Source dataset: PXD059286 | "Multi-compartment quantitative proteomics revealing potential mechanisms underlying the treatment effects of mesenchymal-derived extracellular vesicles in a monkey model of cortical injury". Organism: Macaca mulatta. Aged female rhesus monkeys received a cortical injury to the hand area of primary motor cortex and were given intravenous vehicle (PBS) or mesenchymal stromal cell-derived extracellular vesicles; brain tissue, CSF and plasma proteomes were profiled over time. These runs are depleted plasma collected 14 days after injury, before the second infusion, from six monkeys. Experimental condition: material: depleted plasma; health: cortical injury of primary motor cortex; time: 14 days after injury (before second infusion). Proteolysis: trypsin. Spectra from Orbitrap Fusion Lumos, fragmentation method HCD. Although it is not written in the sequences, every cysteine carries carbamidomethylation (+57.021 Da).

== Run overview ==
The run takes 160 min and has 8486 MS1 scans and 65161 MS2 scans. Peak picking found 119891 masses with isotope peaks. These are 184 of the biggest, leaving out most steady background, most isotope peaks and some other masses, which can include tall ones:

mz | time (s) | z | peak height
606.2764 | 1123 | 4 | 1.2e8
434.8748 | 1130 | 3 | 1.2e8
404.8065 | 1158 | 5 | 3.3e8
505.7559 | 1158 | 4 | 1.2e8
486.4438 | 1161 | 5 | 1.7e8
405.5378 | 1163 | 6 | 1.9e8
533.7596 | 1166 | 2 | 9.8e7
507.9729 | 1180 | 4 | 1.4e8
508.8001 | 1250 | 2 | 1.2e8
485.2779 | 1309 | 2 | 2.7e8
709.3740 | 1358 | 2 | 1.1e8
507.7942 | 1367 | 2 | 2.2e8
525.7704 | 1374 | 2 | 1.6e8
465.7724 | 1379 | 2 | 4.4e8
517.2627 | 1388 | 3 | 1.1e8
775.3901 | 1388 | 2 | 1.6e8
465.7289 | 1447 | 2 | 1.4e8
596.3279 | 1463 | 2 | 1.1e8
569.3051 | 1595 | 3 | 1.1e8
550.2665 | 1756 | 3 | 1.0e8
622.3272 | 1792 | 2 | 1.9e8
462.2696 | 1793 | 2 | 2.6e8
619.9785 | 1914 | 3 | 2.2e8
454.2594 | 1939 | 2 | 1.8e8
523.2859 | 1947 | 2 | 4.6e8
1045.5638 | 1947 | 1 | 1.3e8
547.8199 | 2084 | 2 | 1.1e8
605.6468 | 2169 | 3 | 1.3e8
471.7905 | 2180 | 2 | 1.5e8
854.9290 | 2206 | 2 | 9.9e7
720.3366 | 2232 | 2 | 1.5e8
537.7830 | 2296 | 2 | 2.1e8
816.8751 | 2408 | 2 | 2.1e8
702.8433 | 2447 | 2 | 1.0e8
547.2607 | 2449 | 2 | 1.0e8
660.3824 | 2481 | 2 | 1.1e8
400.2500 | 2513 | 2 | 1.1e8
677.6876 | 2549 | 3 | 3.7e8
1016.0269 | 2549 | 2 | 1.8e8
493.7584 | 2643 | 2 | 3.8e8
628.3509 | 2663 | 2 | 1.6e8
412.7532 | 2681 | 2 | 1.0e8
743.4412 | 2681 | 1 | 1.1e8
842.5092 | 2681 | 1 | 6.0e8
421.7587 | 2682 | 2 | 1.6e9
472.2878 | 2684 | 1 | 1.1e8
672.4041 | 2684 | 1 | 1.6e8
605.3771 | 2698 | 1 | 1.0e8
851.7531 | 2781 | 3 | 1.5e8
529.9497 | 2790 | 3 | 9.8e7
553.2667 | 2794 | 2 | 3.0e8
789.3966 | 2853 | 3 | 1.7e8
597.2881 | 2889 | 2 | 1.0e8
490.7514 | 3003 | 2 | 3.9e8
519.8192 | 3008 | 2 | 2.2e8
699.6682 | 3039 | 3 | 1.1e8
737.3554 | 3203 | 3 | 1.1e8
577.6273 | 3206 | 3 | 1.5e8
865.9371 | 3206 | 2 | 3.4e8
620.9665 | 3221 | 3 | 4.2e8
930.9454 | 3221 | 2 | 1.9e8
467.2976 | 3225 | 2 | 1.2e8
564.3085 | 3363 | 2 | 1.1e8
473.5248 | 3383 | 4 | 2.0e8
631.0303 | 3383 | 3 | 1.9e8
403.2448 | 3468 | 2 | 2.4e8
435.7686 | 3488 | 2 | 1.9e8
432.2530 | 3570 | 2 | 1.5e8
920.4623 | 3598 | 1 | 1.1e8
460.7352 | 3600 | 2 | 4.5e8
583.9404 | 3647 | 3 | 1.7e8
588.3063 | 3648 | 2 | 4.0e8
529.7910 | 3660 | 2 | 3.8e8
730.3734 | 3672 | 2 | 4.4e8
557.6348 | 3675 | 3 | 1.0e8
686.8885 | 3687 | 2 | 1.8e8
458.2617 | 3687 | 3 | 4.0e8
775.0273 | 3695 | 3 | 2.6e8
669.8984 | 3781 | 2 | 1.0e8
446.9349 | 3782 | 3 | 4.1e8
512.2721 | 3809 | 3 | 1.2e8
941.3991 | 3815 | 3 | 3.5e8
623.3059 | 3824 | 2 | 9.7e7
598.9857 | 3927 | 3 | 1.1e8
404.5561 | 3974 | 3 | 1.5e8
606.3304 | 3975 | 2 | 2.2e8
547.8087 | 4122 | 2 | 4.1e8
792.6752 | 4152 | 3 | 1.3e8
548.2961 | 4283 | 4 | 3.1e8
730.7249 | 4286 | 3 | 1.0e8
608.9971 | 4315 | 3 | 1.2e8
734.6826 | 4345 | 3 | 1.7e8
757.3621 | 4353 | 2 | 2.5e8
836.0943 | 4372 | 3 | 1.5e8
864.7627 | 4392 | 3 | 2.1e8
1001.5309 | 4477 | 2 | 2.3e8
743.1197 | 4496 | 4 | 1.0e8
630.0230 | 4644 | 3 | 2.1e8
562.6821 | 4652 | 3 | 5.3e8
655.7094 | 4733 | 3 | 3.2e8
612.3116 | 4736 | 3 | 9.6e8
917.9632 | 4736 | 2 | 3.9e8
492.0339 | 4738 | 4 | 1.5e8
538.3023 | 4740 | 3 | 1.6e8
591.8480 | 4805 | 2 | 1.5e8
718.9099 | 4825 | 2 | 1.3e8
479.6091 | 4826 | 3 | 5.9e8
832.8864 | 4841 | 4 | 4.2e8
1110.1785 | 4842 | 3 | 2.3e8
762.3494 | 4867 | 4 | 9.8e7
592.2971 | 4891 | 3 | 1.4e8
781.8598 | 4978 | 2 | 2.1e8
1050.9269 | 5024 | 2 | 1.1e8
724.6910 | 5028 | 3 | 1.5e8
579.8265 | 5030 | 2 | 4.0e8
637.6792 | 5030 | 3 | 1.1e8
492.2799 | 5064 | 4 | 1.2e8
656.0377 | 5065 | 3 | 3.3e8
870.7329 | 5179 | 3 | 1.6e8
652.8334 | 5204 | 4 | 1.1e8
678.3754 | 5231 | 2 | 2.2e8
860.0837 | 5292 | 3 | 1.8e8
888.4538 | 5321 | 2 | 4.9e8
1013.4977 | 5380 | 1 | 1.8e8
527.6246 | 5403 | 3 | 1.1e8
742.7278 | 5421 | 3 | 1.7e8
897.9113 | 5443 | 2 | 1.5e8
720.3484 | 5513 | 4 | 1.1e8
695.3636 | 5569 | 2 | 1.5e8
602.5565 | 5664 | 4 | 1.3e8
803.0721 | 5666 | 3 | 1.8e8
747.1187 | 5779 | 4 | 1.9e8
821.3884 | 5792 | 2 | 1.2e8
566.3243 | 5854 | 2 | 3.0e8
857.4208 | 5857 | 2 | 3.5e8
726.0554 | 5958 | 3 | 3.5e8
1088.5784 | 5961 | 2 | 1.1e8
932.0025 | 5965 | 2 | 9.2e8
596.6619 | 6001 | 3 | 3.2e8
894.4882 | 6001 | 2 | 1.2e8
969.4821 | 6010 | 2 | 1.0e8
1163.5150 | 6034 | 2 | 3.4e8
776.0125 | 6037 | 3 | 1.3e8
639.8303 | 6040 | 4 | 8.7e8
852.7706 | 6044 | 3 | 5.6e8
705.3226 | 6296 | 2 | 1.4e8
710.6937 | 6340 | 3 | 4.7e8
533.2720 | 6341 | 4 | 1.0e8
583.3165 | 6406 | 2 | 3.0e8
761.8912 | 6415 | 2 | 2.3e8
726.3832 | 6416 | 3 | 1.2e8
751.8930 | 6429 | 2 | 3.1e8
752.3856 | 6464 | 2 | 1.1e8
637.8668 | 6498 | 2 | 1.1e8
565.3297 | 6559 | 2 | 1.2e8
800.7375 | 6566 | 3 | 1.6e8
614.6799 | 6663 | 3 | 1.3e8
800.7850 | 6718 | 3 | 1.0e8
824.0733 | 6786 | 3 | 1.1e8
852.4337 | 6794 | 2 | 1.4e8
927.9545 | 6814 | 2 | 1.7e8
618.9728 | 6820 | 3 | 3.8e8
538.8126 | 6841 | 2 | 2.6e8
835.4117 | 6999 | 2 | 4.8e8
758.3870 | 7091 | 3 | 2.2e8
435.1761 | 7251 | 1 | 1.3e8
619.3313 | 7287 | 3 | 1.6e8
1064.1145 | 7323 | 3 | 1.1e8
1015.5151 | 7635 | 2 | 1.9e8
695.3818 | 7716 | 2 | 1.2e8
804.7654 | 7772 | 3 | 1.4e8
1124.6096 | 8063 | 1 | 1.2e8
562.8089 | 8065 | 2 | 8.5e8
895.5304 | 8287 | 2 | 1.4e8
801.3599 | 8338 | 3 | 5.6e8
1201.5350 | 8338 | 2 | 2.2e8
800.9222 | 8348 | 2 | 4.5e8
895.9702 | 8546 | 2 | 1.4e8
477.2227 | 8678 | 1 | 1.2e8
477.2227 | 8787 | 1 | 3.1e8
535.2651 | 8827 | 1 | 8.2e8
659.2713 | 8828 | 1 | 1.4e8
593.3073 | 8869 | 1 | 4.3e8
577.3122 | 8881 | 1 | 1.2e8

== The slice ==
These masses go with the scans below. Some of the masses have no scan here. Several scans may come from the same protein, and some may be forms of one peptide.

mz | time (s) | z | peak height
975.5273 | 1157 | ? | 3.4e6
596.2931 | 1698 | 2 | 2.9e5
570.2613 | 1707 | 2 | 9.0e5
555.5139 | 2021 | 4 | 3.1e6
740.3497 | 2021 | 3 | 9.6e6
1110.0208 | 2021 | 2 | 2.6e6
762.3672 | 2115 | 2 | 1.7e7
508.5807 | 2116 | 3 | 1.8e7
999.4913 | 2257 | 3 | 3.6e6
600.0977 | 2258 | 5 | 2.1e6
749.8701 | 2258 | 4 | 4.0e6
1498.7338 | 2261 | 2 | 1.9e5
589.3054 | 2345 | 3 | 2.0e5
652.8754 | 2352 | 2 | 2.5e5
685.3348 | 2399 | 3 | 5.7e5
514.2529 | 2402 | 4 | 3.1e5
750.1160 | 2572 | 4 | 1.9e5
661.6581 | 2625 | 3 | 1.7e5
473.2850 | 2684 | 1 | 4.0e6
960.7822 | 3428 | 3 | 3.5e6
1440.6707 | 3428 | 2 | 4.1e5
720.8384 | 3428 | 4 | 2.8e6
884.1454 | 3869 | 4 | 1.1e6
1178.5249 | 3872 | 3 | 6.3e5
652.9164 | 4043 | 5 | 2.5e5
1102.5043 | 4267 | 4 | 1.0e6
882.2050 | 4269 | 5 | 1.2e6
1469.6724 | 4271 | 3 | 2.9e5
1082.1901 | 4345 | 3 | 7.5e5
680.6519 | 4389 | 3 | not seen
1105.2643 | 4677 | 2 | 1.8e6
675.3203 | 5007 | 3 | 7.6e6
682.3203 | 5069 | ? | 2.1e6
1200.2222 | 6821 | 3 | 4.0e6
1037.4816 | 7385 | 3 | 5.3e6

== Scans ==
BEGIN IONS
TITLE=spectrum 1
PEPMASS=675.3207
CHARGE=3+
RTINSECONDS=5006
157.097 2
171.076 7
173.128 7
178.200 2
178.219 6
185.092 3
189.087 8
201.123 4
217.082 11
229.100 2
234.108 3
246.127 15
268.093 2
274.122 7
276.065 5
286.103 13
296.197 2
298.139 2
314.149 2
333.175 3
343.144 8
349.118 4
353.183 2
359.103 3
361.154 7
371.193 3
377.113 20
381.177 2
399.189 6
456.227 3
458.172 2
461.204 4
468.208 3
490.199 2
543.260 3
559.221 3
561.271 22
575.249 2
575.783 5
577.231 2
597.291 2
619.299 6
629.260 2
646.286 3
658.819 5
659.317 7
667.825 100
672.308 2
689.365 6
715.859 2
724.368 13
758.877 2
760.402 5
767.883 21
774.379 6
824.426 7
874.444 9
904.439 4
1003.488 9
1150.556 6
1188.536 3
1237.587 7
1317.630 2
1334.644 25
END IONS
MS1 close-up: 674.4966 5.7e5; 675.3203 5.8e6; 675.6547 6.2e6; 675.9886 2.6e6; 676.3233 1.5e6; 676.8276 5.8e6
Top hit: TDCLSLPSFENAKPMGEK
Assignment confidence: secure
Protein: Complement factor H (CFH, H9H3P6)
Fragment assignments: 333.175 -> y3 | 561.271 -> y5 | 689.365 -> y6 | 760.402 -> y7 | 874.444 -> y8 | 1003.488 -> y9 | 1150.556 -> y10 | 575.783 -> y10 2+ | 1237.587 -> y11 | 619.299 -> y11 2+ | 1334.644 -> y12 | 667.825 -> y12 2+ | 724.368 -> y13 2+ | 767.883 -> y14 2+ | 824.426 -> y15 2+ | 904.439 -> y16 2+ | 217.082 -> b2 | 377.113 -> b3 | 490.199 -> b4 | 577.231 -> b5 | 543.260 -> y5-H2O | 1317.630 -> y12-NH3 | 658.819 -> y12-H2O 2+ | 659.317 -> y12-NH3 2+ | 715.859 -> y13-NH3 2+ | 758.877 -> y14-H2O 2+ | 359.103 -> b3-H2O | 559.221 -> b5-H2O | 672.308 -> b6-H2O | 189.087 -> a2 | 349.118 -> a3 | 157.097 -> internal PS-CO | 173.128 -> internal LS-CO | 185.092 -> internal PS | 201.123 -> internal LS | 229.100 -> internal PM | 246.127 -> internal CL-CO | 274.122 -> internal CL | 276.065 -> internal DC | 343.144 -> internal CLS-H2O | 361.154 -> internal CLS | 461.204 -> internal PSFE | 575.249 -> internal PSFEN | 646.286 -> internal PSFENA

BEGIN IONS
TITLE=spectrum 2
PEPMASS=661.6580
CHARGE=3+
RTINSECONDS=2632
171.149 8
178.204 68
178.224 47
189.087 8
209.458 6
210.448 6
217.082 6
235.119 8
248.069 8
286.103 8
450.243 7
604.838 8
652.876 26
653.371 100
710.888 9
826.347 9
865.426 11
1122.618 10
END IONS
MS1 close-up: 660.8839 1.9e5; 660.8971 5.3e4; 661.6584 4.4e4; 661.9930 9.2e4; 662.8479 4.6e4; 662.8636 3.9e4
Top hit: DTSCVDPPSVKN(+0.98)AHIVSR
Assignment confidence: uncertain
Protein: Complement factor H (CFH, H9H3P6), if the peptide is right
Fragment assignments: 604.838 -> y11 2+ | 653.371 -> y12 2+ | 710.888 -> y13 2+ | 217.082 -> b2 | 286.103 -> b3-H2O | 189.087 -> a2

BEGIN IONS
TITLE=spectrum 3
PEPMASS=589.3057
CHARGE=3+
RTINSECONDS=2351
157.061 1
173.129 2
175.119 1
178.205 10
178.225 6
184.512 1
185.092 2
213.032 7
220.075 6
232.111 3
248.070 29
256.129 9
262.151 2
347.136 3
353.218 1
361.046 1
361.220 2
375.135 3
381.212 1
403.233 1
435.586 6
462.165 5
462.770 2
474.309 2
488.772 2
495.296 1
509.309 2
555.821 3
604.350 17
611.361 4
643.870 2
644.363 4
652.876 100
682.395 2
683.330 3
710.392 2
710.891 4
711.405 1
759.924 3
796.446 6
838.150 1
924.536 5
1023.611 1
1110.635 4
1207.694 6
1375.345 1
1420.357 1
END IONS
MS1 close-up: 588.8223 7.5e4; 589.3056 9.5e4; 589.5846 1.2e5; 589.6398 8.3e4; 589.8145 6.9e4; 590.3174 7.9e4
Top hit: SCVDPPSVKNAHIVSR
Assignment confidence: secure
Protein: Complement factor H (CFH, H9H3P6)
Fragment assignments: 175.119 -> y1 | 262.151 -> y2 | 361.220 -> y3 | 474.309 -> y4 | 611.361 -> y5 | 682.395 -> y6 | 796.446 -> y7 | 924.536 -> y8 | 462.770 -> y8 2+ | 1023.611 -> y9 | 1110.635 -> y10 | 555.821 -> y10 2+ | 1207.694 -> y11 | 604.350 -> y11 2+ | 652.876 -> y12 2+ | 710.392 -> y13 2+ | 759.924 -> y14 2+ | 248.070 -> b2 | 347.136 -> b3 | 462.165 -> b4 | 643.870 -> y12-H2O 2+ | 644.363 -> y12-NH3 2+ | 220.075 -> a2 | 185.092 -> internal PS | 375.135 -> internal CVD | 381.212 -> internal PPSV | 509.309 -> internal PPSVK

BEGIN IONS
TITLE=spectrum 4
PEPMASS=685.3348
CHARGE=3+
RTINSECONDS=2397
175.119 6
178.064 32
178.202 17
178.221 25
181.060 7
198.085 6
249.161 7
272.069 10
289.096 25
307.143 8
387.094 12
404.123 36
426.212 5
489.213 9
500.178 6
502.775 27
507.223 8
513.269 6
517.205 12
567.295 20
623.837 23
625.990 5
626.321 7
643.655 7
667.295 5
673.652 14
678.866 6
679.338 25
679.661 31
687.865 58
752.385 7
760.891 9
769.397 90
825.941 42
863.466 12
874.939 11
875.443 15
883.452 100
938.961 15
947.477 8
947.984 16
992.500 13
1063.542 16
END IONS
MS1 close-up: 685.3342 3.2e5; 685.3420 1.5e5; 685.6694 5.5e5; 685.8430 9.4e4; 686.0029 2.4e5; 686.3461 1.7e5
Top hit: CQDLYQLEGNKRITCR
Assignment confidence: secure
Protein: Complement factor H (CFH, H9H3P6)
Fragment assignments: 175.119 -> y1 | 502.775 -> y8 2+ | 567.295 -> y9 2+ | 623.837 -> y10 2+ | 687.865 -> y11 2+ | 769.397 -> y12 2+ | 825.941 -> y13 2+ | 883.452 -> y14 2+ | 947.477 -> y15 2+ | 289.096 -> b2 | 404.123 -> b3 | 517.205 -> b4 | 678.866 -> y11-H2O 2+ | 760.891 -> y12-NH3 2+ | 874.939 -> y14-NH3 2+ | 938.961 -> y15-NH3 2+ | 272.069 -> b2-NH3 | 387.094 -> b3-NH3 | 500.178 -> b4-NH3 | 489.213 -> a4 | 679.661 -> precursor-NH3 3+ | 875.443 -> y14-NH3 2+ isotope | 947.984 -> y15 2+ isotope

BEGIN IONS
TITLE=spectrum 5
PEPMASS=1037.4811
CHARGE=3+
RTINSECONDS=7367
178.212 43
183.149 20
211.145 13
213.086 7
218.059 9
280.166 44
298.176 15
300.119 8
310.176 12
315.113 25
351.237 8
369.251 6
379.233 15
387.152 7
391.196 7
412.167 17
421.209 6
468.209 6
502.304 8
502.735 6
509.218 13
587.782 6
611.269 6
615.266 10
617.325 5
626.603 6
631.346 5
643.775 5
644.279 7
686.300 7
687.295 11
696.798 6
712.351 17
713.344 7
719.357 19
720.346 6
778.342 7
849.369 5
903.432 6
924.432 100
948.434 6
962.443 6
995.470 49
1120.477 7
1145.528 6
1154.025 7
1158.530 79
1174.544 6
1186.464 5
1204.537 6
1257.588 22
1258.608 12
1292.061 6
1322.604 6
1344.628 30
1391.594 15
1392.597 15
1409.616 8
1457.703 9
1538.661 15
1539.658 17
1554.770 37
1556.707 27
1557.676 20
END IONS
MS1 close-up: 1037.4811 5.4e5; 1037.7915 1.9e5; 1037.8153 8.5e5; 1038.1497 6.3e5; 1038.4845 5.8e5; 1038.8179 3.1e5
Top hit: CGPPPPIDNGDTTSFPLSVYAPDSSVEYK
Assignment confidence: secure
Protein: Complement factor H (CFH, H9H3P6)
Fragment assignments: 310.176 -> y2 | 712.351 -> y6 | 924.432 -> y8 | 995.470 -> y9 | 1158.530 -> y10 | 1257.588 -> y11 | 1344.628 -> y12 | 1457.703 -> y13 | 1554.770 -> y14 | 218.059 -> b2 | 315.113 -> b3 | 412.167 -> b4 | 509.218 -> b5 | 719.357 -> b7 | 948.434 -> b9 | 1120.477 -> b11 | 1409.616 -> b14 | 421.209 -> y3-H2O | 720.346 -> y13-H2O 2+ | 1391.594 -> b14-H2O | 1538.661 -> b15-H2O | 1539.658 -> b15-NH3 | 183.149 -> internal PI-CO | 211.145 -> internal PI | 213.086 -> internal PD | 280.166 -> internal PLS-H2O | 298.176 -> internal PLS | 300.119 -> internal PDS | 387.152 -> internal PDSS | 502.304 -> internal PPPPI | 615.266 -> internal PDSSVE | 631.346 -> internal PLSVYA | 1392.597 -> b14-H2O isotope

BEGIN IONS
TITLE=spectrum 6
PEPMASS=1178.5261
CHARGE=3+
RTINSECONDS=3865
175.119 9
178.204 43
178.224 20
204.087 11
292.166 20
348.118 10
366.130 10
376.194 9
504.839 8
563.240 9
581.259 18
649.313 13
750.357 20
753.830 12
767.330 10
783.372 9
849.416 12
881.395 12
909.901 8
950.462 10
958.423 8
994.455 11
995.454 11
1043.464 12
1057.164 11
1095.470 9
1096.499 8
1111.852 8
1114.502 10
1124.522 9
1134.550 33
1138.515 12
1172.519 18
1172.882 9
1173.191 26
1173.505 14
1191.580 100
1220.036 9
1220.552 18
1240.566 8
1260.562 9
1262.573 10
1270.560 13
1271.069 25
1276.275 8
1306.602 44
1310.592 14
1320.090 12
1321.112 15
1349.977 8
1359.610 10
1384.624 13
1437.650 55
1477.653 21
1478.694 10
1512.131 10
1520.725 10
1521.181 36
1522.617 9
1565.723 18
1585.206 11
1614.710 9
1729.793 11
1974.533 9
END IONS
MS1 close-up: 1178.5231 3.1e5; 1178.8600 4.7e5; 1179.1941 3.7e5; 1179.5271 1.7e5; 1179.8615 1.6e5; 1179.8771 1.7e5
Top hit: DSYKSGEQVTYTCATNYKMDGPSTVTCINSR
Assignment confidence: secure
Protein: Complement factor H (CFH, H9H3P6)
Fragment assignments: 175.119 -> y1 | 376.194 -> y3 | 649.313 -> y5 | 750.357 -> y6 | 849.416 -> y7 | 950.462 -> y8 | 1134.550 -> y10 | 1191.580 -> y11 | 1306.602 -> y12 | 1437.650 -> y13 | 1565.723 -> y14 | 783.372 -> y14 2+ | 1138.515 -> y20 2+ | 1220.036 -> y21 2+ | 1270.560 -> y22 2+ | 1320.090 -> y23 2+ | 366.130 -> b3 | 581.259 -> b5 | 767.330 -> b7 | 994.455 -> b9 | 1359.610 -> b12 | 1114.502 -> b19 2+ | 348.118 -> b3-H2O | 563.240 -> b5-H2O | 1240.566 -> b11-H2O | 1172.519 -> precursor-H2O 3+ | 292.166 -> internal YK | 995.454 -> b9 isotope | 1271.069 -> y22 2+ isotope

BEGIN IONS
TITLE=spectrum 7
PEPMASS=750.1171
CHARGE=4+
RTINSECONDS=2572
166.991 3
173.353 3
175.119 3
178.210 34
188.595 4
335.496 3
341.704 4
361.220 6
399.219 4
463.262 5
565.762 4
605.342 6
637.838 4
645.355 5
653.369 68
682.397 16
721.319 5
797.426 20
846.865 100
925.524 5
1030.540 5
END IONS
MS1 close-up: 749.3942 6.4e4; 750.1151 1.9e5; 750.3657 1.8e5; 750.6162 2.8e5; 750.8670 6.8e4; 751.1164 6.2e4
Relative to scan 3, this peptide measures about 1231.54 Da heavier. Recurring here: scan 3's y1, y3 and y6.
Top hit: WTGRPTCRDTSCVDPPSVKN(+0.98)AHIVSR
Assignment confidence: probable
Protein: Complement factor H (CFH, H9H3P6)
Fragment assignments: 175.119 -> y1 | 361.220 -> y3 | 682.397 -> y6 | 341.704 -> y6 2+ | 797.426 -> y7 | 399.219 -> y7 2+ | 925.524 -> y8 | 463.262 -> y8 2+ | 653.369 -> y12 2+ | 565.762 -> b9 2+ | 846.865 -> b14 2+

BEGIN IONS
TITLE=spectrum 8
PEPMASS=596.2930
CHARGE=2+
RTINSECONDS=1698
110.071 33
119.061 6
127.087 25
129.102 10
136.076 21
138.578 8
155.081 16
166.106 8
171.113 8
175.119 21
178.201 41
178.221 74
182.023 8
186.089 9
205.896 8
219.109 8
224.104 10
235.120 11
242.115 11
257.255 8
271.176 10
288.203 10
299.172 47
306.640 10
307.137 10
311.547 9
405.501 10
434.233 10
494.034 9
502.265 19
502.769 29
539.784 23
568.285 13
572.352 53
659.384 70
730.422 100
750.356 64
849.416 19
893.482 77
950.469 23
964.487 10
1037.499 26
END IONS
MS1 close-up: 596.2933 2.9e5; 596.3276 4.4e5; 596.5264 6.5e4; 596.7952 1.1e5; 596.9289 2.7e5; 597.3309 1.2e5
Relative to scan 6, the neutral mass is about 2341.99 Da lighter. Shared peaks include scan 6's y1, y6, y7 and y8.
Top hit: GPSTVTCINSR
Assignment confidence: secure
Protein: Complement factor H (CFH, H9H3P6)
Fragment assignments: 175.119 -> y1 | 750.356 -> y6 | 849.416 -> y7 | 950.469 -> y8 | 1037.499 -> y9 | 155.081 -> b2 | 242.115 -> b3 | 224.104 -> b3-H2O | 127.087 -> a2

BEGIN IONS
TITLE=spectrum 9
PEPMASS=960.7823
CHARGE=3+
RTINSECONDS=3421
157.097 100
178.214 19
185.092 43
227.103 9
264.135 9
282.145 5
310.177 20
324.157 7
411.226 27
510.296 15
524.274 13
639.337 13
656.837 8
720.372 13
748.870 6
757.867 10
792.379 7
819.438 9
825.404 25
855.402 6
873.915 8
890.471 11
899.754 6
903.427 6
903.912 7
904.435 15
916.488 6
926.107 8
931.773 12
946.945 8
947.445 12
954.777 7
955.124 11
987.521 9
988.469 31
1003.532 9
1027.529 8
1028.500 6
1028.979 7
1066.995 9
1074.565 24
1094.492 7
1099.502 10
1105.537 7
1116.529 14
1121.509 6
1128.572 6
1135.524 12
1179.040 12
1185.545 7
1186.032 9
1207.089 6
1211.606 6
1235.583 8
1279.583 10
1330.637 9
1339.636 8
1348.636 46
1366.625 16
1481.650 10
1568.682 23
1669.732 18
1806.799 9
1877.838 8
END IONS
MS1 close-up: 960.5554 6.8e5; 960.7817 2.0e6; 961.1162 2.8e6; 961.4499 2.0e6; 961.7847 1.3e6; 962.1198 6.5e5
Top hit: SPPEISHGVVAHTSDSYQYGEEVTYK
Assignment confidence: secure
Protein: Complement factor H (CFH, H9H3P6)
Fragment assignments: 310.177 -> y2 | 411.226 -> y3 | 510.296 -> y4 | 639.337 -> y5 | 825.404 -> y7 | 988.469 -> y8 | 1116.529 -> y9 | 1279.583 -> y10 | 1366.625 -> y11 | 1481.650 -> y12 | 1568.682 -> y13 | 1669.732 -> y14 | 1806.799 -> y15 | 903.912 -> y15 2+ | 1877.838 -> y16 | 1066.995 -> y19 2+ | 1135.524 -> y20 2+ | 1179.040 -> y21 2+ | 1348.636 -> y24 2+ | 931.773 -> y25 3+ | 185.092 -> b2 | 282.145 -> b3 | 524.274 -> b5 | 1003.532 -> b10 | 1074.565 -> b11 | 1211.606 -> b12 | 656.837 -> b13 2+ | 757.867 -> b15 2+ | 946.945 -> b18 2+ | 1121.509 -> b21 2+ | 1186.032 -> b22 2+ | 1235.583 -> b23 2+ | 1099.502 -> y9-NH3 | 1339.636 -> y24-H2O 2+ | 264.135 -> b3-H2O | 748.870 -> b15-H2O 2+ | 792.379 -> b16-H2O 2+ | 873.915 -> b17-H2O 2+ | 157.097 -> a2 | 954.777 -> precursor-H2O 3+ | 955.124 -> precursor-NH3 3+ | 227.103 -> internal PE | 324.157 -> internal PPE | 947.445 -> b18 2+ isotope

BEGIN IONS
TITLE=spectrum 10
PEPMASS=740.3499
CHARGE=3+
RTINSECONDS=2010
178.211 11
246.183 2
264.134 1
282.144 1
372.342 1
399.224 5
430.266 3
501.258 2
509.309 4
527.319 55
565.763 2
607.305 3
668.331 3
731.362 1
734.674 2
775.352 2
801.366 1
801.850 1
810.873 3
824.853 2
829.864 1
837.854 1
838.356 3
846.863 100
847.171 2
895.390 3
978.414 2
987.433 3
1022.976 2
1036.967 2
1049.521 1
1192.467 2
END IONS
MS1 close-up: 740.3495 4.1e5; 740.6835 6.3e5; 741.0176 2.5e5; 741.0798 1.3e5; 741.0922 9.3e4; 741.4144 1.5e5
Top hit: WTGRPTCRDTSCVDPPSVK
Assignment confidence: probable
Protein: Complement factor H (CFH, H9H3P6)
Fragment assignments: 246.183 -> y2 | 430.266 -> y4 | 527.319 -> y5 | 501.258 -> b4 | 565.763 -> b9 2+ | 846.863 -> b14 2+ | 895.390 -> b15 2+ | 987.433 -> b17 2+ | 1036.967 -> b18 2+ | 509.309 -> y5-H2O | 837.854 -> b14-H2O 2+ | 838.356 -> b14-NH3 2+ | 734.674 -> precursor-NH3 3+ | 264.134 -> internal PPS-H2O | 282.144 -> internal PPS

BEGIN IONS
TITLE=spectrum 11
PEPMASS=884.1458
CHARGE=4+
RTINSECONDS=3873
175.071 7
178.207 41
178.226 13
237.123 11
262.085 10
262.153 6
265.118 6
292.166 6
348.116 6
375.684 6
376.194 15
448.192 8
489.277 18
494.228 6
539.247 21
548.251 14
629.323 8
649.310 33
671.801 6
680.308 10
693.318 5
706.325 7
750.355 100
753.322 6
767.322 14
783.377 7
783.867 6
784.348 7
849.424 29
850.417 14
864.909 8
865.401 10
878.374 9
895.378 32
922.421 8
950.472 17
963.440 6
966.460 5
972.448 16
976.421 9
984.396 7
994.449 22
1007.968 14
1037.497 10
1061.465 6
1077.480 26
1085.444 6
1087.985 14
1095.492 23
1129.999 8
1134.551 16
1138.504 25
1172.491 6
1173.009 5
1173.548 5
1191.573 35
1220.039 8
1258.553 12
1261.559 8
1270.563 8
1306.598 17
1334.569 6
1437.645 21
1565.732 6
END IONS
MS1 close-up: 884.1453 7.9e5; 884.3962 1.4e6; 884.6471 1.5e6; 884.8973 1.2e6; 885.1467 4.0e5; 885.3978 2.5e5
Same neutral mass as scan 6, at another charge and at about the same time. Recurring here: scan 6's y11, y12, y13, y14, y14 2+, y20 2+, y21 2+ and y22 2+.
Top hit: DSYKSGEQVTYTCATNYKMDGPSTVTCINSR
Assignment confidence: secure
Protein: Complement factor H (CFH, H9H3P6)
Fragment assignments: 262.153 -> y2 | 376.194 -> y3 | 489.277 -> y4 | 649.310 -> y5 | 750.355 -> y6 | 375.684 -> y6 2+ | 849.424 -> y7 | 950.472 -> y8 | 1037.497 -> y9 | 1134.551 -> y10 | 1191.573 -> y11 | 1306.598 -> y12 | 1437.645 -> y13 | 1565.732 -> y14 | 783.377 -> y14 2+ | 864.909 -> y15 2+ | 972.448 -> y17 2+ | 1007.968 -> y18 2+ | 1087.985 -> y19 2+ | 1138.504 -> y20 2+ | 1220.039 -> y21 2+ | 1270.563 -> y22 2+ | 494.228 -> b4 | 767.322 -> b7 | 895.378 -> b8 | 448.192 -> b8 2+ | 994.449 -> b9 | 1095.492 -> b10 | 548.251 -> b10 2+ | 1258.553 -> b11 | 680.308 -> b12 2+ | 963.440 -> y17-H2O 2+ | 1129.999 -> y20-NH3 2+ | 1261.559 -> y22-H2O 2+ | 348.116 -> b3-H2O | 1077.480 -> b10-H2O | 539.247 -> b10-H2O 2+ | 671.801 -> b12-NH3 2+ | 1334.569 -> b24-NH3 2+ | 175.071 -> a2 | 237.123 -> internal TY-CO | 262.085 -> internal TC | 265.118 -> internal TY | 292.166 -> internal YK

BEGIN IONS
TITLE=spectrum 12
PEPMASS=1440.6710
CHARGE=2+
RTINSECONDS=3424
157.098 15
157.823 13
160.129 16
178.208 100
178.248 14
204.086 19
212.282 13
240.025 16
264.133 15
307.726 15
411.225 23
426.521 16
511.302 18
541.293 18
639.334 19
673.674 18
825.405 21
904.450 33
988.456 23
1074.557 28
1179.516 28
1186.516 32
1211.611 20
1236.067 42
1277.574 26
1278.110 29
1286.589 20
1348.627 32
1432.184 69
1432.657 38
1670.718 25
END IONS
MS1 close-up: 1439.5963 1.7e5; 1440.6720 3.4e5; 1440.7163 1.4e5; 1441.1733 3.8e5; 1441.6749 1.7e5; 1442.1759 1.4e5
The same neutral mass as scan 9, at another charge and at about the same time. Recurring here: that scan's b11, b12, y3, y5, y7, y8 and y24 2+.
Top hit: SPPEISHGVVAHTSDSYQYGEEVTYK
Assignment confidence: probable
Protein: Complement factor H (CFH, H9H3P6)
Fragment assignments: 411.225 -> y3 | 639.334 -> y5 | 825.405 -> y7 | 988.456 -> y8 | 1348.627 -> y24 2+ | 904.450 -> b9 | 1074.557 -> b11 | 1211.611 -> b12 | 264.133 -> b3-H2O | 1277.574 -> b24-NH3 2+ | 157.098 -> a2

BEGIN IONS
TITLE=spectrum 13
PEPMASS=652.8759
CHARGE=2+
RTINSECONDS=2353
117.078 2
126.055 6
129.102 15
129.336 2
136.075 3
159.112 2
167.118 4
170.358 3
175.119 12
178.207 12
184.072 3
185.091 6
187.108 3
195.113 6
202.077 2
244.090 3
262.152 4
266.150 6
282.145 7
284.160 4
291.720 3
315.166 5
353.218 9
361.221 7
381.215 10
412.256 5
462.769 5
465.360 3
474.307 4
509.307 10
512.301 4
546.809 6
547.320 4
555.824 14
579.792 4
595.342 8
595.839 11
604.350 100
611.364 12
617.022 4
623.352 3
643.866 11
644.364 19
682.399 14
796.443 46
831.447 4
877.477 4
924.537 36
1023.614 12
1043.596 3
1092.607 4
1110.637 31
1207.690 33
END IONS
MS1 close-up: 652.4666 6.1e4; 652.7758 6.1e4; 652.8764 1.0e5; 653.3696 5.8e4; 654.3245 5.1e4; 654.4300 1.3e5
Relative to scan 3, the neutral mass is about 461.16 Da lighter. Recurring here: scan 3's y7, y8, y8 2+, y9, y10, y10 2+, y11 and y11 2+.
Top hit: PPSVKNAHIVSR
Assignment confidence: secure
Protein: Complement factor H (CFH, H9H3P6)
Fragment assignments: 175.119 -> y1 | 262.152 -> y2 | 361.221 -> y3 | 474.307 -> y4 | 611.364 -> y5 | 682.399 -> y6 | 796.443 -> y7 | 924.537 -> y8 | 462.769 -> y8 2+ | 1023.614 -> y9 | 512.301 -> y9 2+ | 1110.637 -> y10 | 555.824 -> y10 2+ | 1207.690 -> y11 | 604.350 -> y11 2+ | 195.113 -> b2 | 282.145 -> b3 | 381.215 -> b4 | 509.307 -> b5 | 623.352 -> b6 | 831.447 -> b8 | 1043.596 -> b10 | 595.342 -> y11-H2O 2+ | 595.839 -> y11-NH3 2+ | 167.118 -> a2 | 353.218 -> a4 | 643.866 -> precursor-H2O 2+ | 644.364 -> precursor-NH3 2+ | 159.112 -> internal SV-CO | 185.091 -> internal PS | 187.108 -> internal SV | 266.150 -> internal PSV-H2O | 284.160 -> internal PSV | 412.256 -> internal PSVK

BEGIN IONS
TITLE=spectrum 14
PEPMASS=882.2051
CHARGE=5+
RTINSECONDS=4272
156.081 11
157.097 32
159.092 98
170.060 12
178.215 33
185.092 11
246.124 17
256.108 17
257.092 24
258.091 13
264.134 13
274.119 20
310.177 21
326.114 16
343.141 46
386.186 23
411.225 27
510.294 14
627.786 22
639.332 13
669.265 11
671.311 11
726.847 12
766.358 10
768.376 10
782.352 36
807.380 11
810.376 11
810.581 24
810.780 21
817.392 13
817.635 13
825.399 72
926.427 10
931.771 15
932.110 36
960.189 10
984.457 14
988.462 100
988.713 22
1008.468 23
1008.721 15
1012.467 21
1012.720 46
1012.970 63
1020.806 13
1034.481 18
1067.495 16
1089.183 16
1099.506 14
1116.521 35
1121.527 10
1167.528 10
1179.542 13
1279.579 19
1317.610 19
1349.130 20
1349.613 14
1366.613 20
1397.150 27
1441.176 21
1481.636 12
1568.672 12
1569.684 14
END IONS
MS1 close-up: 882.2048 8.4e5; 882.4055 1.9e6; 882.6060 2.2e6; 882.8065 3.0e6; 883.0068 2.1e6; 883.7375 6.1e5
Compared with scan 12, the neutral mass is about 1526.66 Da heavier. The peaks in common include that scan's y3, y5, y7 and y8.
Top hit: WSSPPQCEGLPCKSPPEISHGVVAHTSDSYQYGEEVTYK
Assignment confidence: probable
Protein: Complement factor H (CFH, H9H3P6)
Fragment assignments: 310.177 -> y2 | 411.225 -> y3 | 510.294 -> y4 | 639.332 -> y5 | 768.376 -> y6 | 825.399 -> y7 | 988.462 -> y8 | 1116.521 -> y9 | 1279.579 -> y10 | 1366.613 -> y11 | 1481.636 -> y12 | 1568.672 -> y13 | 1397.150 -> y25 2+ | 931.771 -> y25 3+ | 1089.183 -> y29 3+ | 1349.613 -> y36 3+ | 274.119 -> b2 | 807.380 -> y7-H2O | 1099.506 -> y9-NH3 | 256.108 -> b2-H2O | 343.141 -> b3-H2O | 246.124 -> a2 | 157.097 -> internal GV | 185.092 -> internal SP | 258.091 -> internal PC | 386.186 -> internal PCK | 669.265 -> internal PPQCEG | 159.092 -> Imm-W | 932.110 -> y25 3+ isotope | 1569.684 -> y13 isotope

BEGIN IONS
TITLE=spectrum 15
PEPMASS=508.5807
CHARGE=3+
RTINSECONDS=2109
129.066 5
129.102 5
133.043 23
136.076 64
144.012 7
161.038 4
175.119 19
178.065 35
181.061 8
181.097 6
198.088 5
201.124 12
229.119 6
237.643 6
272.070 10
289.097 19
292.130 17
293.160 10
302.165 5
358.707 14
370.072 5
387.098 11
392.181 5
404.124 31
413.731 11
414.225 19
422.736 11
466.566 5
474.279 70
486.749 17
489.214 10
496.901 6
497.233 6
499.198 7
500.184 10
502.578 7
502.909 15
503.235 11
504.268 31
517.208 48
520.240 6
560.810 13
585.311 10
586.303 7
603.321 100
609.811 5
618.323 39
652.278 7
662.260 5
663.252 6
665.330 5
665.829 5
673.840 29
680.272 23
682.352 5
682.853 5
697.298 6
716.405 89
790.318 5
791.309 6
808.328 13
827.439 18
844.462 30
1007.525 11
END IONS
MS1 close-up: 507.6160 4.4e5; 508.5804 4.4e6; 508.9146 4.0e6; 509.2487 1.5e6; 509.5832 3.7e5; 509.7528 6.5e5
Relative to scan 4, the neutral mass is about 530.26 Da lighter. Shared peaks include scan 4's b2, b3, b4 and y1. Shifted by that mass, divided by the ion's charge: scan 4's y8 2+ to 237.643 (y4 2+ here), y9 2+ to 302.165 (y5 2+ here), y10 2+ to 358.707 (y6 2+ here), y11 2+ to 422.736 (y7 2+ here), y12 2+ to 504.268 (y8 2+ here).
Top hit: CQDLYQLEGNKR
Assignment confidence: secure
Protein: Complement factor H (CFH, H9H3P6)
Fragment assignments: 175.119 -> y1 | 474.279 -> y4 | 237.643 -> y4 2+ | 603.321 -> y5 | 302.165 -> y5 2+ | 716.405 -> y6 | 358.707 -> y6 2+ | 844.462 -> y7 | 422.736 -> y7 2+ | 1007.525 -> y8 | 504.268 -> y8 2+ | 560.810 -> y9 2+ | 618.323 -> y10 2+ | 682.352 -> y11 2+ | 289.097 -> b2 | 404.124 -> b3 | 517.208 -> b4 | 680.272 -> b5 | 808.328 -> b6 | 585.311 -> y5-H2O | 293.160 -> y5-H2O 2+ | 827.439 -> y7-NH3 | 413.731 -> y7-H2O 2+ | 414.225 -> y7-NH3 2+ | 609.811 -> y10-NH3 2+ | 673.840 -> y11-NH3 2+ | 272.070 -> b2-NH3 | 387.098 -> b3-NH3 | 499.198 -> b4-H2O | 500.184 -> b4-NH3 | 662.260 -> b5-H2O | 790.318 -> b6-H2O | 791.309 -> b6-NH3 | 133.043 -> a1 | 489.214 -> a4 | 652.278 -> a5 | 502.578 -> precursor-H2O 3+ | 502.909 -> precursor-NH3 3+ | 201.124 -> internal DL-CO | 229.119 -> internal DL | 292.130 -> internal YQ | 392.181 -> internal DLY | 520.240 -> internal QDLY | 136.076 -> Imm-Y | 682.853 -> y11 2+ isotope

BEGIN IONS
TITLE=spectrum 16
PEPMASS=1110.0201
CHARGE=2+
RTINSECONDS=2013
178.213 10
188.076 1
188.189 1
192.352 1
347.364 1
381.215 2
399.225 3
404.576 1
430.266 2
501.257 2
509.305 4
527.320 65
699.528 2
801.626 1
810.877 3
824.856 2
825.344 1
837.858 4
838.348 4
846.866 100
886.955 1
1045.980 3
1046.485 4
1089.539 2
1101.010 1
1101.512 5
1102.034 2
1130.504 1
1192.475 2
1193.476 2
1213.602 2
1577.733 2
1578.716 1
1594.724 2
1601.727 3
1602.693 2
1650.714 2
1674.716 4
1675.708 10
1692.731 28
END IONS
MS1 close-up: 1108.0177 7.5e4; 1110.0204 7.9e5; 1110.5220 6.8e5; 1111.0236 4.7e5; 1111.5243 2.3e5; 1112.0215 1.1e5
Same neutral mass as scan 10, at another charge and at about the same time. Shared peaks include scan 10's b4, b14 2+, y4 and y5.
Top hit: WTGRPTCRDTSCVDPPSVK
Assignment confidence: uncertain
Protein: Complement factor H (CFH, H9H3P6), if the peptide is right
Fragment assignments: 430.266 -> y4 | 527.320 -> y5 | 501.257 -> b4 | 1692.731 -> b14 | 846.866 -> b14 2+ | 509.305 -> y5-H2O | 1674.716 -> b14-H2O | 1675.708 -> b14-NH3 | 837.858 -> b14-H2O 2+ | 838.348 -> b14-NH3 2+ | 1101.010 -> precursor-H2O 2+ | 1101.512 -> precursor-NH3 2+ | 381.215 -> internal PPSV

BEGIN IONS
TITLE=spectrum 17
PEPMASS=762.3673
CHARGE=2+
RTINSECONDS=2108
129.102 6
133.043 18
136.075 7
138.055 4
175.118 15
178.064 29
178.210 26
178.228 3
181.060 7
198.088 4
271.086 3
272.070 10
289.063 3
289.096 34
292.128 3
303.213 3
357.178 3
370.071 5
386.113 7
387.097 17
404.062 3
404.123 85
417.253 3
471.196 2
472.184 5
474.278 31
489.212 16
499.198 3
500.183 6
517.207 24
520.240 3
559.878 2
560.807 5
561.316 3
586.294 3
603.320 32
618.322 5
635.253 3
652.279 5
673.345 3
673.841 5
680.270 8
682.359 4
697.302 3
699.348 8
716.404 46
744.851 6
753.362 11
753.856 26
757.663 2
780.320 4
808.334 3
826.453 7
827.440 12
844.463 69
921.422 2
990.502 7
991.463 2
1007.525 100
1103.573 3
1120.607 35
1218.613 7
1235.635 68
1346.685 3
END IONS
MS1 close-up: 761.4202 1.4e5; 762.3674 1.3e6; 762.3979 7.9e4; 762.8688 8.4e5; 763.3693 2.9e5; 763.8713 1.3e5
Same neutral mass as scan 15, at another charge and at about the same time. Recurring here: scan 15's y1, y4, y5, y6, y7, y8, y9 2+ and y10 2+.
Top hit: CQDLYQLEGNKR
Assignment confidence: secure
Protein: Complement factor H (CFH, H9H3P6)
Fragment assignments: 175.118 -> y1 | 303.213 -> y2 | 417.253 -> y3 | 474.278 -> y4 | 603.320 -> y5 | 716.404 -> y6 | 844.463 -> y7 | 1007.525 -> y8 | 1120.607 -> y9 | 560.807 -> y9 2+ | 1235.635 -> y10 | 618.322 -> y10 2+ | 289.096 -> b2 | 404.123 -> b3 | 517.207 -> b4 | 680.270 -> b5 | 808.334 -> b6 | 586.294 -> y5-NH3 | 826.453 -> y7-H2O | 827.440 -> y7-NH3 | 990.502 -> y8-NH3 | 1218.613 -> y10-NH3 | 673.345 -> y11-H2O 2+ | 673.841 -> y11-NH3 2+ | 271.086 -> b2-H2O | 272.070 -> b2-NH3 | 386.113 -> b3-H2O | 387.097 -> b3-NH3 | 499.198 -> b4-H2O | 500.183 -> b4-NH3 | 133.043 -> a1 | 489.212 -> a4 | 652.279 -> a5 | 753.362 -> precursor-H2O 2+ | 753.856 -> precursor-NH3 2+ | 292.128 -> internal YQ | 357.178 -> internal QDL | 520.240 -> internal QDLY | 136.075 -> Imm-Y

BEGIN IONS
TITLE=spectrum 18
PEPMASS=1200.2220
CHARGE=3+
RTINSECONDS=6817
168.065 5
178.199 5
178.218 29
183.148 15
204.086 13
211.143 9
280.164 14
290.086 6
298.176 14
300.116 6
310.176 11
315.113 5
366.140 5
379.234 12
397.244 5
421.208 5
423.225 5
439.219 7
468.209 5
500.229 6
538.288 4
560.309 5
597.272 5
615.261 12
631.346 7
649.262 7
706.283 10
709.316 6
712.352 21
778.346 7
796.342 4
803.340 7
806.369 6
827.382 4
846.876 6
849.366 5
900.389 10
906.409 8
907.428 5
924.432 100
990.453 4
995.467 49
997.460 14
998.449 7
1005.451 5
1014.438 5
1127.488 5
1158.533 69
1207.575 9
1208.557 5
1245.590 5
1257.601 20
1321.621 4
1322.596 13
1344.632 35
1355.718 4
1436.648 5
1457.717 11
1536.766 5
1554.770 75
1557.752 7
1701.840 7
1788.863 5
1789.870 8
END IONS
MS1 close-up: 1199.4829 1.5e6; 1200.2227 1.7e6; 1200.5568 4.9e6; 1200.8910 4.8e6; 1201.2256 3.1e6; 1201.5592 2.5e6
Relative to scan 5, the neutral mass is about 488.22 Da heavier. The peaks in common include scan 5's y6, y8, y9, y10, y11, y12, y13 and y14. Shifted by that mass: scan 5's b2 to 706.283 (b7 here), b3 to 803.340 (b8 here), b4 to 900.389 (b9 here), b7 to 1207.575 (b12 here), b9 to 1436.648 (b14 here).
Top hit: DSTGKCGPPPPIDNGDTTSFPLSVYAPDSSVEYK
Assignment confidence: secure
Protein: Complement factor H (CFH, H9H3P6)
Fragment assignments: 310.176 -> y2 | 439.219 -> y3 | 538.288 -> y4 | 712.352 -> y6 | 827.382 -> y7 | 924.432 -> y8 | 995.467 -> y9 | 1158.533 -> y10 | 1257.601 -> y11 | 1344.632 -> y12 | 1457.717 -> y13 | 1554.770 -> y14 | 1701.840 -> y15 | 1788.863 -> y16 | 649.262 -> b6 | 706.283 -> b7 | 803.340 -> b8 | 900.389 -> b9 | 1207.575 -> b12 | 1322.596 -> b13 | 1436.648 -> b14 | 421.208 -> y3-H2O | 1536.766 -> y14-H2O | 796.342 -> b16-NH3 2+ | 1014.438 -> b20-NH3 2+ | 183.148 -> internal PI-CO | 211.143 -> internal PI | 280.164 -> internal PLS-H2O | 298.176 -> internal PLS | 315.113 -> internal CGP | 397.244 -> internal PLSV | 423.225 -> internal PPID | 560.309 -> internal PLSVY | 615.261 -> internal PDSSVE | 631.346 -> internal PLSVYA | 1789.870 -> y16 isotope

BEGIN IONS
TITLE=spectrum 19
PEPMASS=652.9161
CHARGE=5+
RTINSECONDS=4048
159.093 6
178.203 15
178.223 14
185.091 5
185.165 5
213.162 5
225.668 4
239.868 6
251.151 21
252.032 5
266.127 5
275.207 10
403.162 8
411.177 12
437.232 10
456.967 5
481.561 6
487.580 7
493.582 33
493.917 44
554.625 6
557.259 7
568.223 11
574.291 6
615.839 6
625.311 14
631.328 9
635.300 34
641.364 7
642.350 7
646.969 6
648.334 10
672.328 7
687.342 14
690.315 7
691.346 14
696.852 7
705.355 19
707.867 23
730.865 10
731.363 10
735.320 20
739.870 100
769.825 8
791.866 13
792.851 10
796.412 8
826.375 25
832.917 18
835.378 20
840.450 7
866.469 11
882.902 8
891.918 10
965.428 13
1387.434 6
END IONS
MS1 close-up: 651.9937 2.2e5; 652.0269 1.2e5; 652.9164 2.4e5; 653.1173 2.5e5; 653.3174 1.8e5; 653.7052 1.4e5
Top hit: WSHPPSCIKTDCLSLPSFENAKPM(+15.99)GEKK
Assignment confidence: probable
Protein: Complement factor H (CFH, H9H3P6)
Fragment assignments: 275.207 -> y2 | 705.355 -> y6 | 574.291 -> y10 2+ | 691.346 -> y12 2+ | 739.870 -> y13 2+ | 493.582 -> y13 3+ | 796.412 -> y14 2+ | 411.177 -> b3 | 965.428 -> b8 | 735.320 -> b12 2+ | 791.866 -> b13 2+ | 835.378 -> b14 2+ | 557.259 -> b14 3+ | 891.918 -> b15 2+ | 641.364 -> y6-CH4SO | 687.342 -> y6-H2O | 707.867 -> y13-CH4SO 2+ | 730.865 -> y13-H2O 2+ | 731.363 -> y13-NH3 2+ | 826.375 -> b14-H2O 2+ | 882.902 -> b15-H2O 2+ | 185.091 -> internal PS | 159.093 -> Imm-W | 493.917 -> y13 3+ isotope

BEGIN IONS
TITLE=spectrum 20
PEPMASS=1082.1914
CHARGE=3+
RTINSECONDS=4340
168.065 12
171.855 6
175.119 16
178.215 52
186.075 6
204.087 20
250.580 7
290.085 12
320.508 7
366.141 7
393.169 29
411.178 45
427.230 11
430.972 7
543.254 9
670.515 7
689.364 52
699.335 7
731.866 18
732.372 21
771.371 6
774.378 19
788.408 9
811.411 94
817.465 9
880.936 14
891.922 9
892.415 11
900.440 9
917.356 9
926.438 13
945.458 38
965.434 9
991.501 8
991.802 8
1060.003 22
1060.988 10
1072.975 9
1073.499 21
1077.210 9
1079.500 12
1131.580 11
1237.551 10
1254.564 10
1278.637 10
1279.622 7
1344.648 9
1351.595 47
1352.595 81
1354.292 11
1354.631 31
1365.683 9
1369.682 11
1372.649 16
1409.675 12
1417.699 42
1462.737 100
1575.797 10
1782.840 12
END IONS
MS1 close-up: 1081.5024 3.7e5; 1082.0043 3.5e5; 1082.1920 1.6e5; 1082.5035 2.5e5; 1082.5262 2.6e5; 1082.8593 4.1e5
Against scan 19, the neutral mass is about 15.99 Da lighter. Shared peaks include scan 19's b3, b8 and b15 2+. Moved by the same mass, divided by the ion's charge: that scan's y6 to 689.364, y13 2+ to 731.866, y14 2+ to 788.408.
Top hit: WSHPPSCIKTDCLSLPSFENAKPMGEKK
Assignment confidence: probable
Protein: Complement factor H (CFH, H9H3P6)
Fragment assignments: 689.364 -> y6 | 817.465 -> y7 | 1131.580 -> y10 | 1278.637 -> y11 | 1365.683 -> y12 | 1462.737 -> y13 | 731.866 -> y13 2+ | 1575.797 -> y14 | 788.408 -> y14 2+ | 1417.699 -> y25 2+ | 411.178 -> b3 | 965.434 -> b8 | 1782.840 -> b15 | 891.922 -> b15 2+ | 393.169 -> b3-H2O | 732.372 -> y13 2+ isotope

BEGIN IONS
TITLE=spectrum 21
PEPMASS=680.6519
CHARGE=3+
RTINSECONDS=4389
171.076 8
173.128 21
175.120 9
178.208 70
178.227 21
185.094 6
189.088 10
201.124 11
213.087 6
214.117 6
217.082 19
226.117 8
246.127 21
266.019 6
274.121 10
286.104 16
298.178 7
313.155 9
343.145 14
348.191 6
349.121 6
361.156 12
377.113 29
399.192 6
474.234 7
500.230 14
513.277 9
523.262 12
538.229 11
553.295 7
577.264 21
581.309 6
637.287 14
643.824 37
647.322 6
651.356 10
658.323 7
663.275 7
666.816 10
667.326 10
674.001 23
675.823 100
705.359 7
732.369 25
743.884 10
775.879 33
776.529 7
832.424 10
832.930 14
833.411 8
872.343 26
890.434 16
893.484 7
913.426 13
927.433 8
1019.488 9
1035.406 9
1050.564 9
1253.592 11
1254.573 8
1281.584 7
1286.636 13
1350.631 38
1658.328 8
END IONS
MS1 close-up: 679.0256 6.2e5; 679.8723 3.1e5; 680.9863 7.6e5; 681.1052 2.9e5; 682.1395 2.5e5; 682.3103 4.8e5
Against scan 1, the neutral mass is about 15.99 Da heavier. Recurring here: scan 1's b2 and b3. Shifted by that mass: scan 1's y5 to 577.264, y6 to 705.359, y8 to 890.434, y9 to 1019.488, y11 to 1253.592.
Top hit: TDCLSLPSFENAKPM(+15.99)GEK
Assignment confidence: secure
Protein: Complement factor H (CFH, H9H3P6)
Fragment assignments: 577.264 -> y5 | 705.359 -> y6 | 890.434 -> y8 | 1019.488 -> y9 | 1253.592 -> y11 | 1350.631 -> y12 | 675.823 -> y12 2+ | 732.369 -> y13 2+ | 775.879 -> y14 2+ | 832.424 -> y15 2+ | 217.082 -> b2 | 377.113 -> b3 | 1286.636 -> y12-CH4SO | 643.824 -> y12-CH4SO 2+ | 666.816 -> y12-H2O 2+ | 743.884 -> y14-CH4SO 2+ | 189.088 -> a2 | 349.121 -> a3 | 298.178 -> internal SLP | 343.145 -> internal CLS-H2O | 361.156 -> internal CLS | 832.930 -> y15 2+ isotope

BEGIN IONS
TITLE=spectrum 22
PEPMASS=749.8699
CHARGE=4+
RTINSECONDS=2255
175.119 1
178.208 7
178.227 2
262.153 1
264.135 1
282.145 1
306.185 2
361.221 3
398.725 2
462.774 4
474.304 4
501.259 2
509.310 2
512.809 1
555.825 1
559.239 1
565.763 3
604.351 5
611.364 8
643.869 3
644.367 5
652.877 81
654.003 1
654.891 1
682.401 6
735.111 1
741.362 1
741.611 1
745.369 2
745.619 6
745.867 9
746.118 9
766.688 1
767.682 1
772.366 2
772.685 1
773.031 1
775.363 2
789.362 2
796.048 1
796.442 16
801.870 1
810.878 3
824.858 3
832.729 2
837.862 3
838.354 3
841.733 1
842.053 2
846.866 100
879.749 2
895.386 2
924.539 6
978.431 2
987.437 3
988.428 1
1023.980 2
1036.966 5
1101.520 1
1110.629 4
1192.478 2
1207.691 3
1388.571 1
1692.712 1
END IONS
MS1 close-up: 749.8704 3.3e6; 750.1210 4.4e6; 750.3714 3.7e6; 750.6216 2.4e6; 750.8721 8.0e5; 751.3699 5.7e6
Against scan 7, the neutral mass is about 0.99 Da lighter. The peaks in common include scan 7's b9 2+, b14 2+, y1, y3 and y6. Shifted by that mass, divided by the ion's charge: that scan's y7 to 796.442, y7 2+ to 398.725, y8 to 924.539, y8 2+ to 462.774, y12 2+ to 652.877.
Top hit: WTGRPTCRDTSCVDPPSVKNAHIVSR
Assignment confidence: secure
Protein: Complement factor H (CFH, H9H3P6)
Fragment assignments: 175.119 -> y1 | 262.153 -> y2 | 361.221 -> y3 | 474.304 -> y4 | 611.364 -> y5 | 306.185 -> y5 2+ | 682.401 -> y6 | 796.442 -> y7 | 398.725 -> y7 2+ | 924.539 -> y8 | 462.774 -> y8 2+ | 1110.629 -> y10 | 555.825 -> y10 2+ | 1207.691 -> y11 | 604.351 -> y11 2+ | 652.877 -> y12 2+ | 501.259 -> b4 | 565.763 -> b9 2+ | 789.362 -> b13 2+ | 1692.712 -> b14 | 846.866 -> b14 2+ | 895.386 -> b15 2+ | 987.437 -> b17 2+ | 1036.966 -> b18 2+ | 772.366 -> b20 3+ | 796.048 -> b21 3+ | 841.733 -> b22 3+ | 643.869 -> y12-H2O 2+ | 644.367 -> y12-NH3 2+ | 837.862 -> b14-H2O 2+ | 838.354 -> b14-NH3 2+ | 978.431 -> b17-H2O 2+ | 745.369 -> precursor-H2O 4+ | 745.619 -> precursor-NH3 4+ | 264.135 -> internal PPS-H2O | 282.145 -> internal PPS | 509.310 -> internal PPSVK | 745.867 -> precursor-NH3 4+ isotope | 746.118 -> precursor-NH3 4+ 2nd isotope

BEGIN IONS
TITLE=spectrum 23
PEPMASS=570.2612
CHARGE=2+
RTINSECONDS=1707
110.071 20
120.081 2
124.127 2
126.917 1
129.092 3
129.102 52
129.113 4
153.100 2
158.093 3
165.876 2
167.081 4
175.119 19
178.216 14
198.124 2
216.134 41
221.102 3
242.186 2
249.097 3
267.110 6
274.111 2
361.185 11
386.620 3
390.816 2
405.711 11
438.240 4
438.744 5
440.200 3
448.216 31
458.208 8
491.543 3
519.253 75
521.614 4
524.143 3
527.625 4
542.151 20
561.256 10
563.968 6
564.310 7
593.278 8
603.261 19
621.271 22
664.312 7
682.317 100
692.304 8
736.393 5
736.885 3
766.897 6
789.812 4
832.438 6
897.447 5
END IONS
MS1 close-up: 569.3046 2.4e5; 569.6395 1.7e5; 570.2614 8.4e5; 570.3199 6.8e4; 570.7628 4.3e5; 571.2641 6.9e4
Top hit: (-17.03)-QMSKYASGER
Assignment confidence: secure
Protein: Complement factor H (CFH, H9H3P6)
Fragment assignments: 175.119 -> y1 | 361.185 -> y3 | 448.216 -> y4 | 519.253 -> y5 | 682.317 -> y6 | 405.711 -> y7 2+ | 897.447 -> y8 | 458.208 -> b4 | 621.271 -> b5 | 692.304 -> b6 | 158.093 -> y1-NH3 | 664.312 -> y6-H2O | 440.200 -> b4-H2O | 603.261 -> b5-H2O | 593.278 -> a5 | 561.256 -> precursor-H2O 2+ | 198.124 -> internal SK-H2O | 216.134 -> internal SK | 129.113 -> Imm-R

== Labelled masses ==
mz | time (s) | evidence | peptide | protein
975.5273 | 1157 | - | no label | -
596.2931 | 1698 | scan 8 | GPSTVTCINSR | CFH
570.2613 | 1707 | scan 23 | (-17.03)-QMSKYASGER | CFH
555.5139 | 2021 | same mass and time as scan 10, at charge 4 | WTGRPTCRDTSCVDPPSVK | CFH
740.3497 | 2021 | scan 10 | WTGRPTCRDTSCVDPPSVK | CFH
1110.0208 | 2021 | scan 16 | WTGRPTCRDTSCVDPPSVK (uncertain) | CFH, if the peptide is right
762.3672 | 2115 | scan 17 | CQDLYQLEGNKR | CFH
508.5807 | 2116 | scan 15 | CQDLYQLEGNKR | CFH
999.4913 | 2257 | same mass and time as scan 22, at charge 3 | WTGRPTCRDTSCVDPPSVKNAHIVSR | CFH
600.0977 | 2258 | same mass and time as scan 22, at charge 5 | WTGRPTCRDTSCVDPPSVKNAHIVSR | CFH
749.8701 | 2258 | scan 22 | WTGRPTCRDTSCVDPPSVKNAHIVSR | CFH
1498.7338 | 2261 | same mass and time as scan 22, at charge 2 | WTGRPTCRDTSCVDPPSVKNAHIVSR | CFH
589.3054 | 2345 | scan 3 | SCVDPPSVKNAHIVSR | CFH
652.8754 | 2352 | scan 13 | PPSVKNAHIVSR | CFH
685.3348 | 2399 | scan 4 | CQDLYQLEGNKRITCR | CFH
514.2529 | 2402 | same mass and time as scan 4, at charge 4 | CQDLYQLEGNKRITCR | CFH
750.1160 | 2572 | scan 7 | WTGRPTCRDTSCVDPPSVKN(+0.98)AHIVSR | CFH
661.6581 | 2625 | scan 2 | DTSCVDPPSVKN(+0.98)AHIVSR (uncertain) | CFH, if the peptide is right
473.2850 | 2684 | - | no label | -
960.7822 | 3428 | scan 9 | SPPEISHGVVAHTSDSYQYGEEVTYK | CFH
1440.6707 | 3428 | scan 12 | SPPEISHGVVAHTSDSYQYGEEVTYK | CFH
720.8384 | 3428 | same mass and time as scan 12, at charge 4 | SPPEISHGVVAHTSDSYQYGEEVTYK | CFH
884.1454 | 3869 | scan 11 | DSYKSGEQVTYTCATNYKMDGPSTVTCINSR | CFH
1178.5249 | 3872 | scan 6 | DSYKSGEQVTYTCATNYKMDGPSTVTCINSR | CFH
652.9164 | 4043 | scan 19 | WSHPPSCIKTDCLSLPSFENAKPM(+15.99)GEKK | CFH
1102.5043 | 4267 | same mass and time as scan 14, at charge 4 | WSSPPQCEGLPCKSPPEISHGVVAHTSDSYQYGEEVTYK | CFH
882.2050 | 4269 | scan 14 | WSSPPQCEGLPCKSPPEISHGVVAHTSDSYQYGEEVTYK | CFH
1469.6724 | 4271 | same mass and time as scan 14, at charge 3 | WSSPPQCEGLPCKSPPEISHGVVAHTSDSYQYGEEVTYK | CFH
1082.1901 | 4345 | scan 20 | WSHPPSCIKTDCLSLPSFENAKPMGEKK | CFH
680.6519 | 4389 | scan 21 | TDCLSLPSFENAKPM(+15.99)GEK | CFH
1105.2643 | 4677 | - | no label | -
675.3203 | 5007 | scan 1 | TDCLSLPSFENAKPMGEK | CFH
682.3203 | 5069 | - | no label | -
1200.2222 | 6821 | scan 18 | DSTGKCGPPPPIDNGDTTSFPLSVYAPDSSVEYK | CFH
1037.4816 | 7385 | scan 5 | CGPPPPIDNGDTTSFPLSVYAPDSSVEYK | CFH

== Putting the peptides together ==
- Scans 1, 3, 4, 5, 6, 7, 8, 9, 10, 11, 12, 13, 14, 15, 17, 18, 19, 20, 21, 22 and 23: 15 peptides of Complement factor H (CFH, H9H3P6). These scans cover residues 920-958, 978-1072 and 1104-1153 of its 1235 residues. Scans 2 and 16 may belong here too.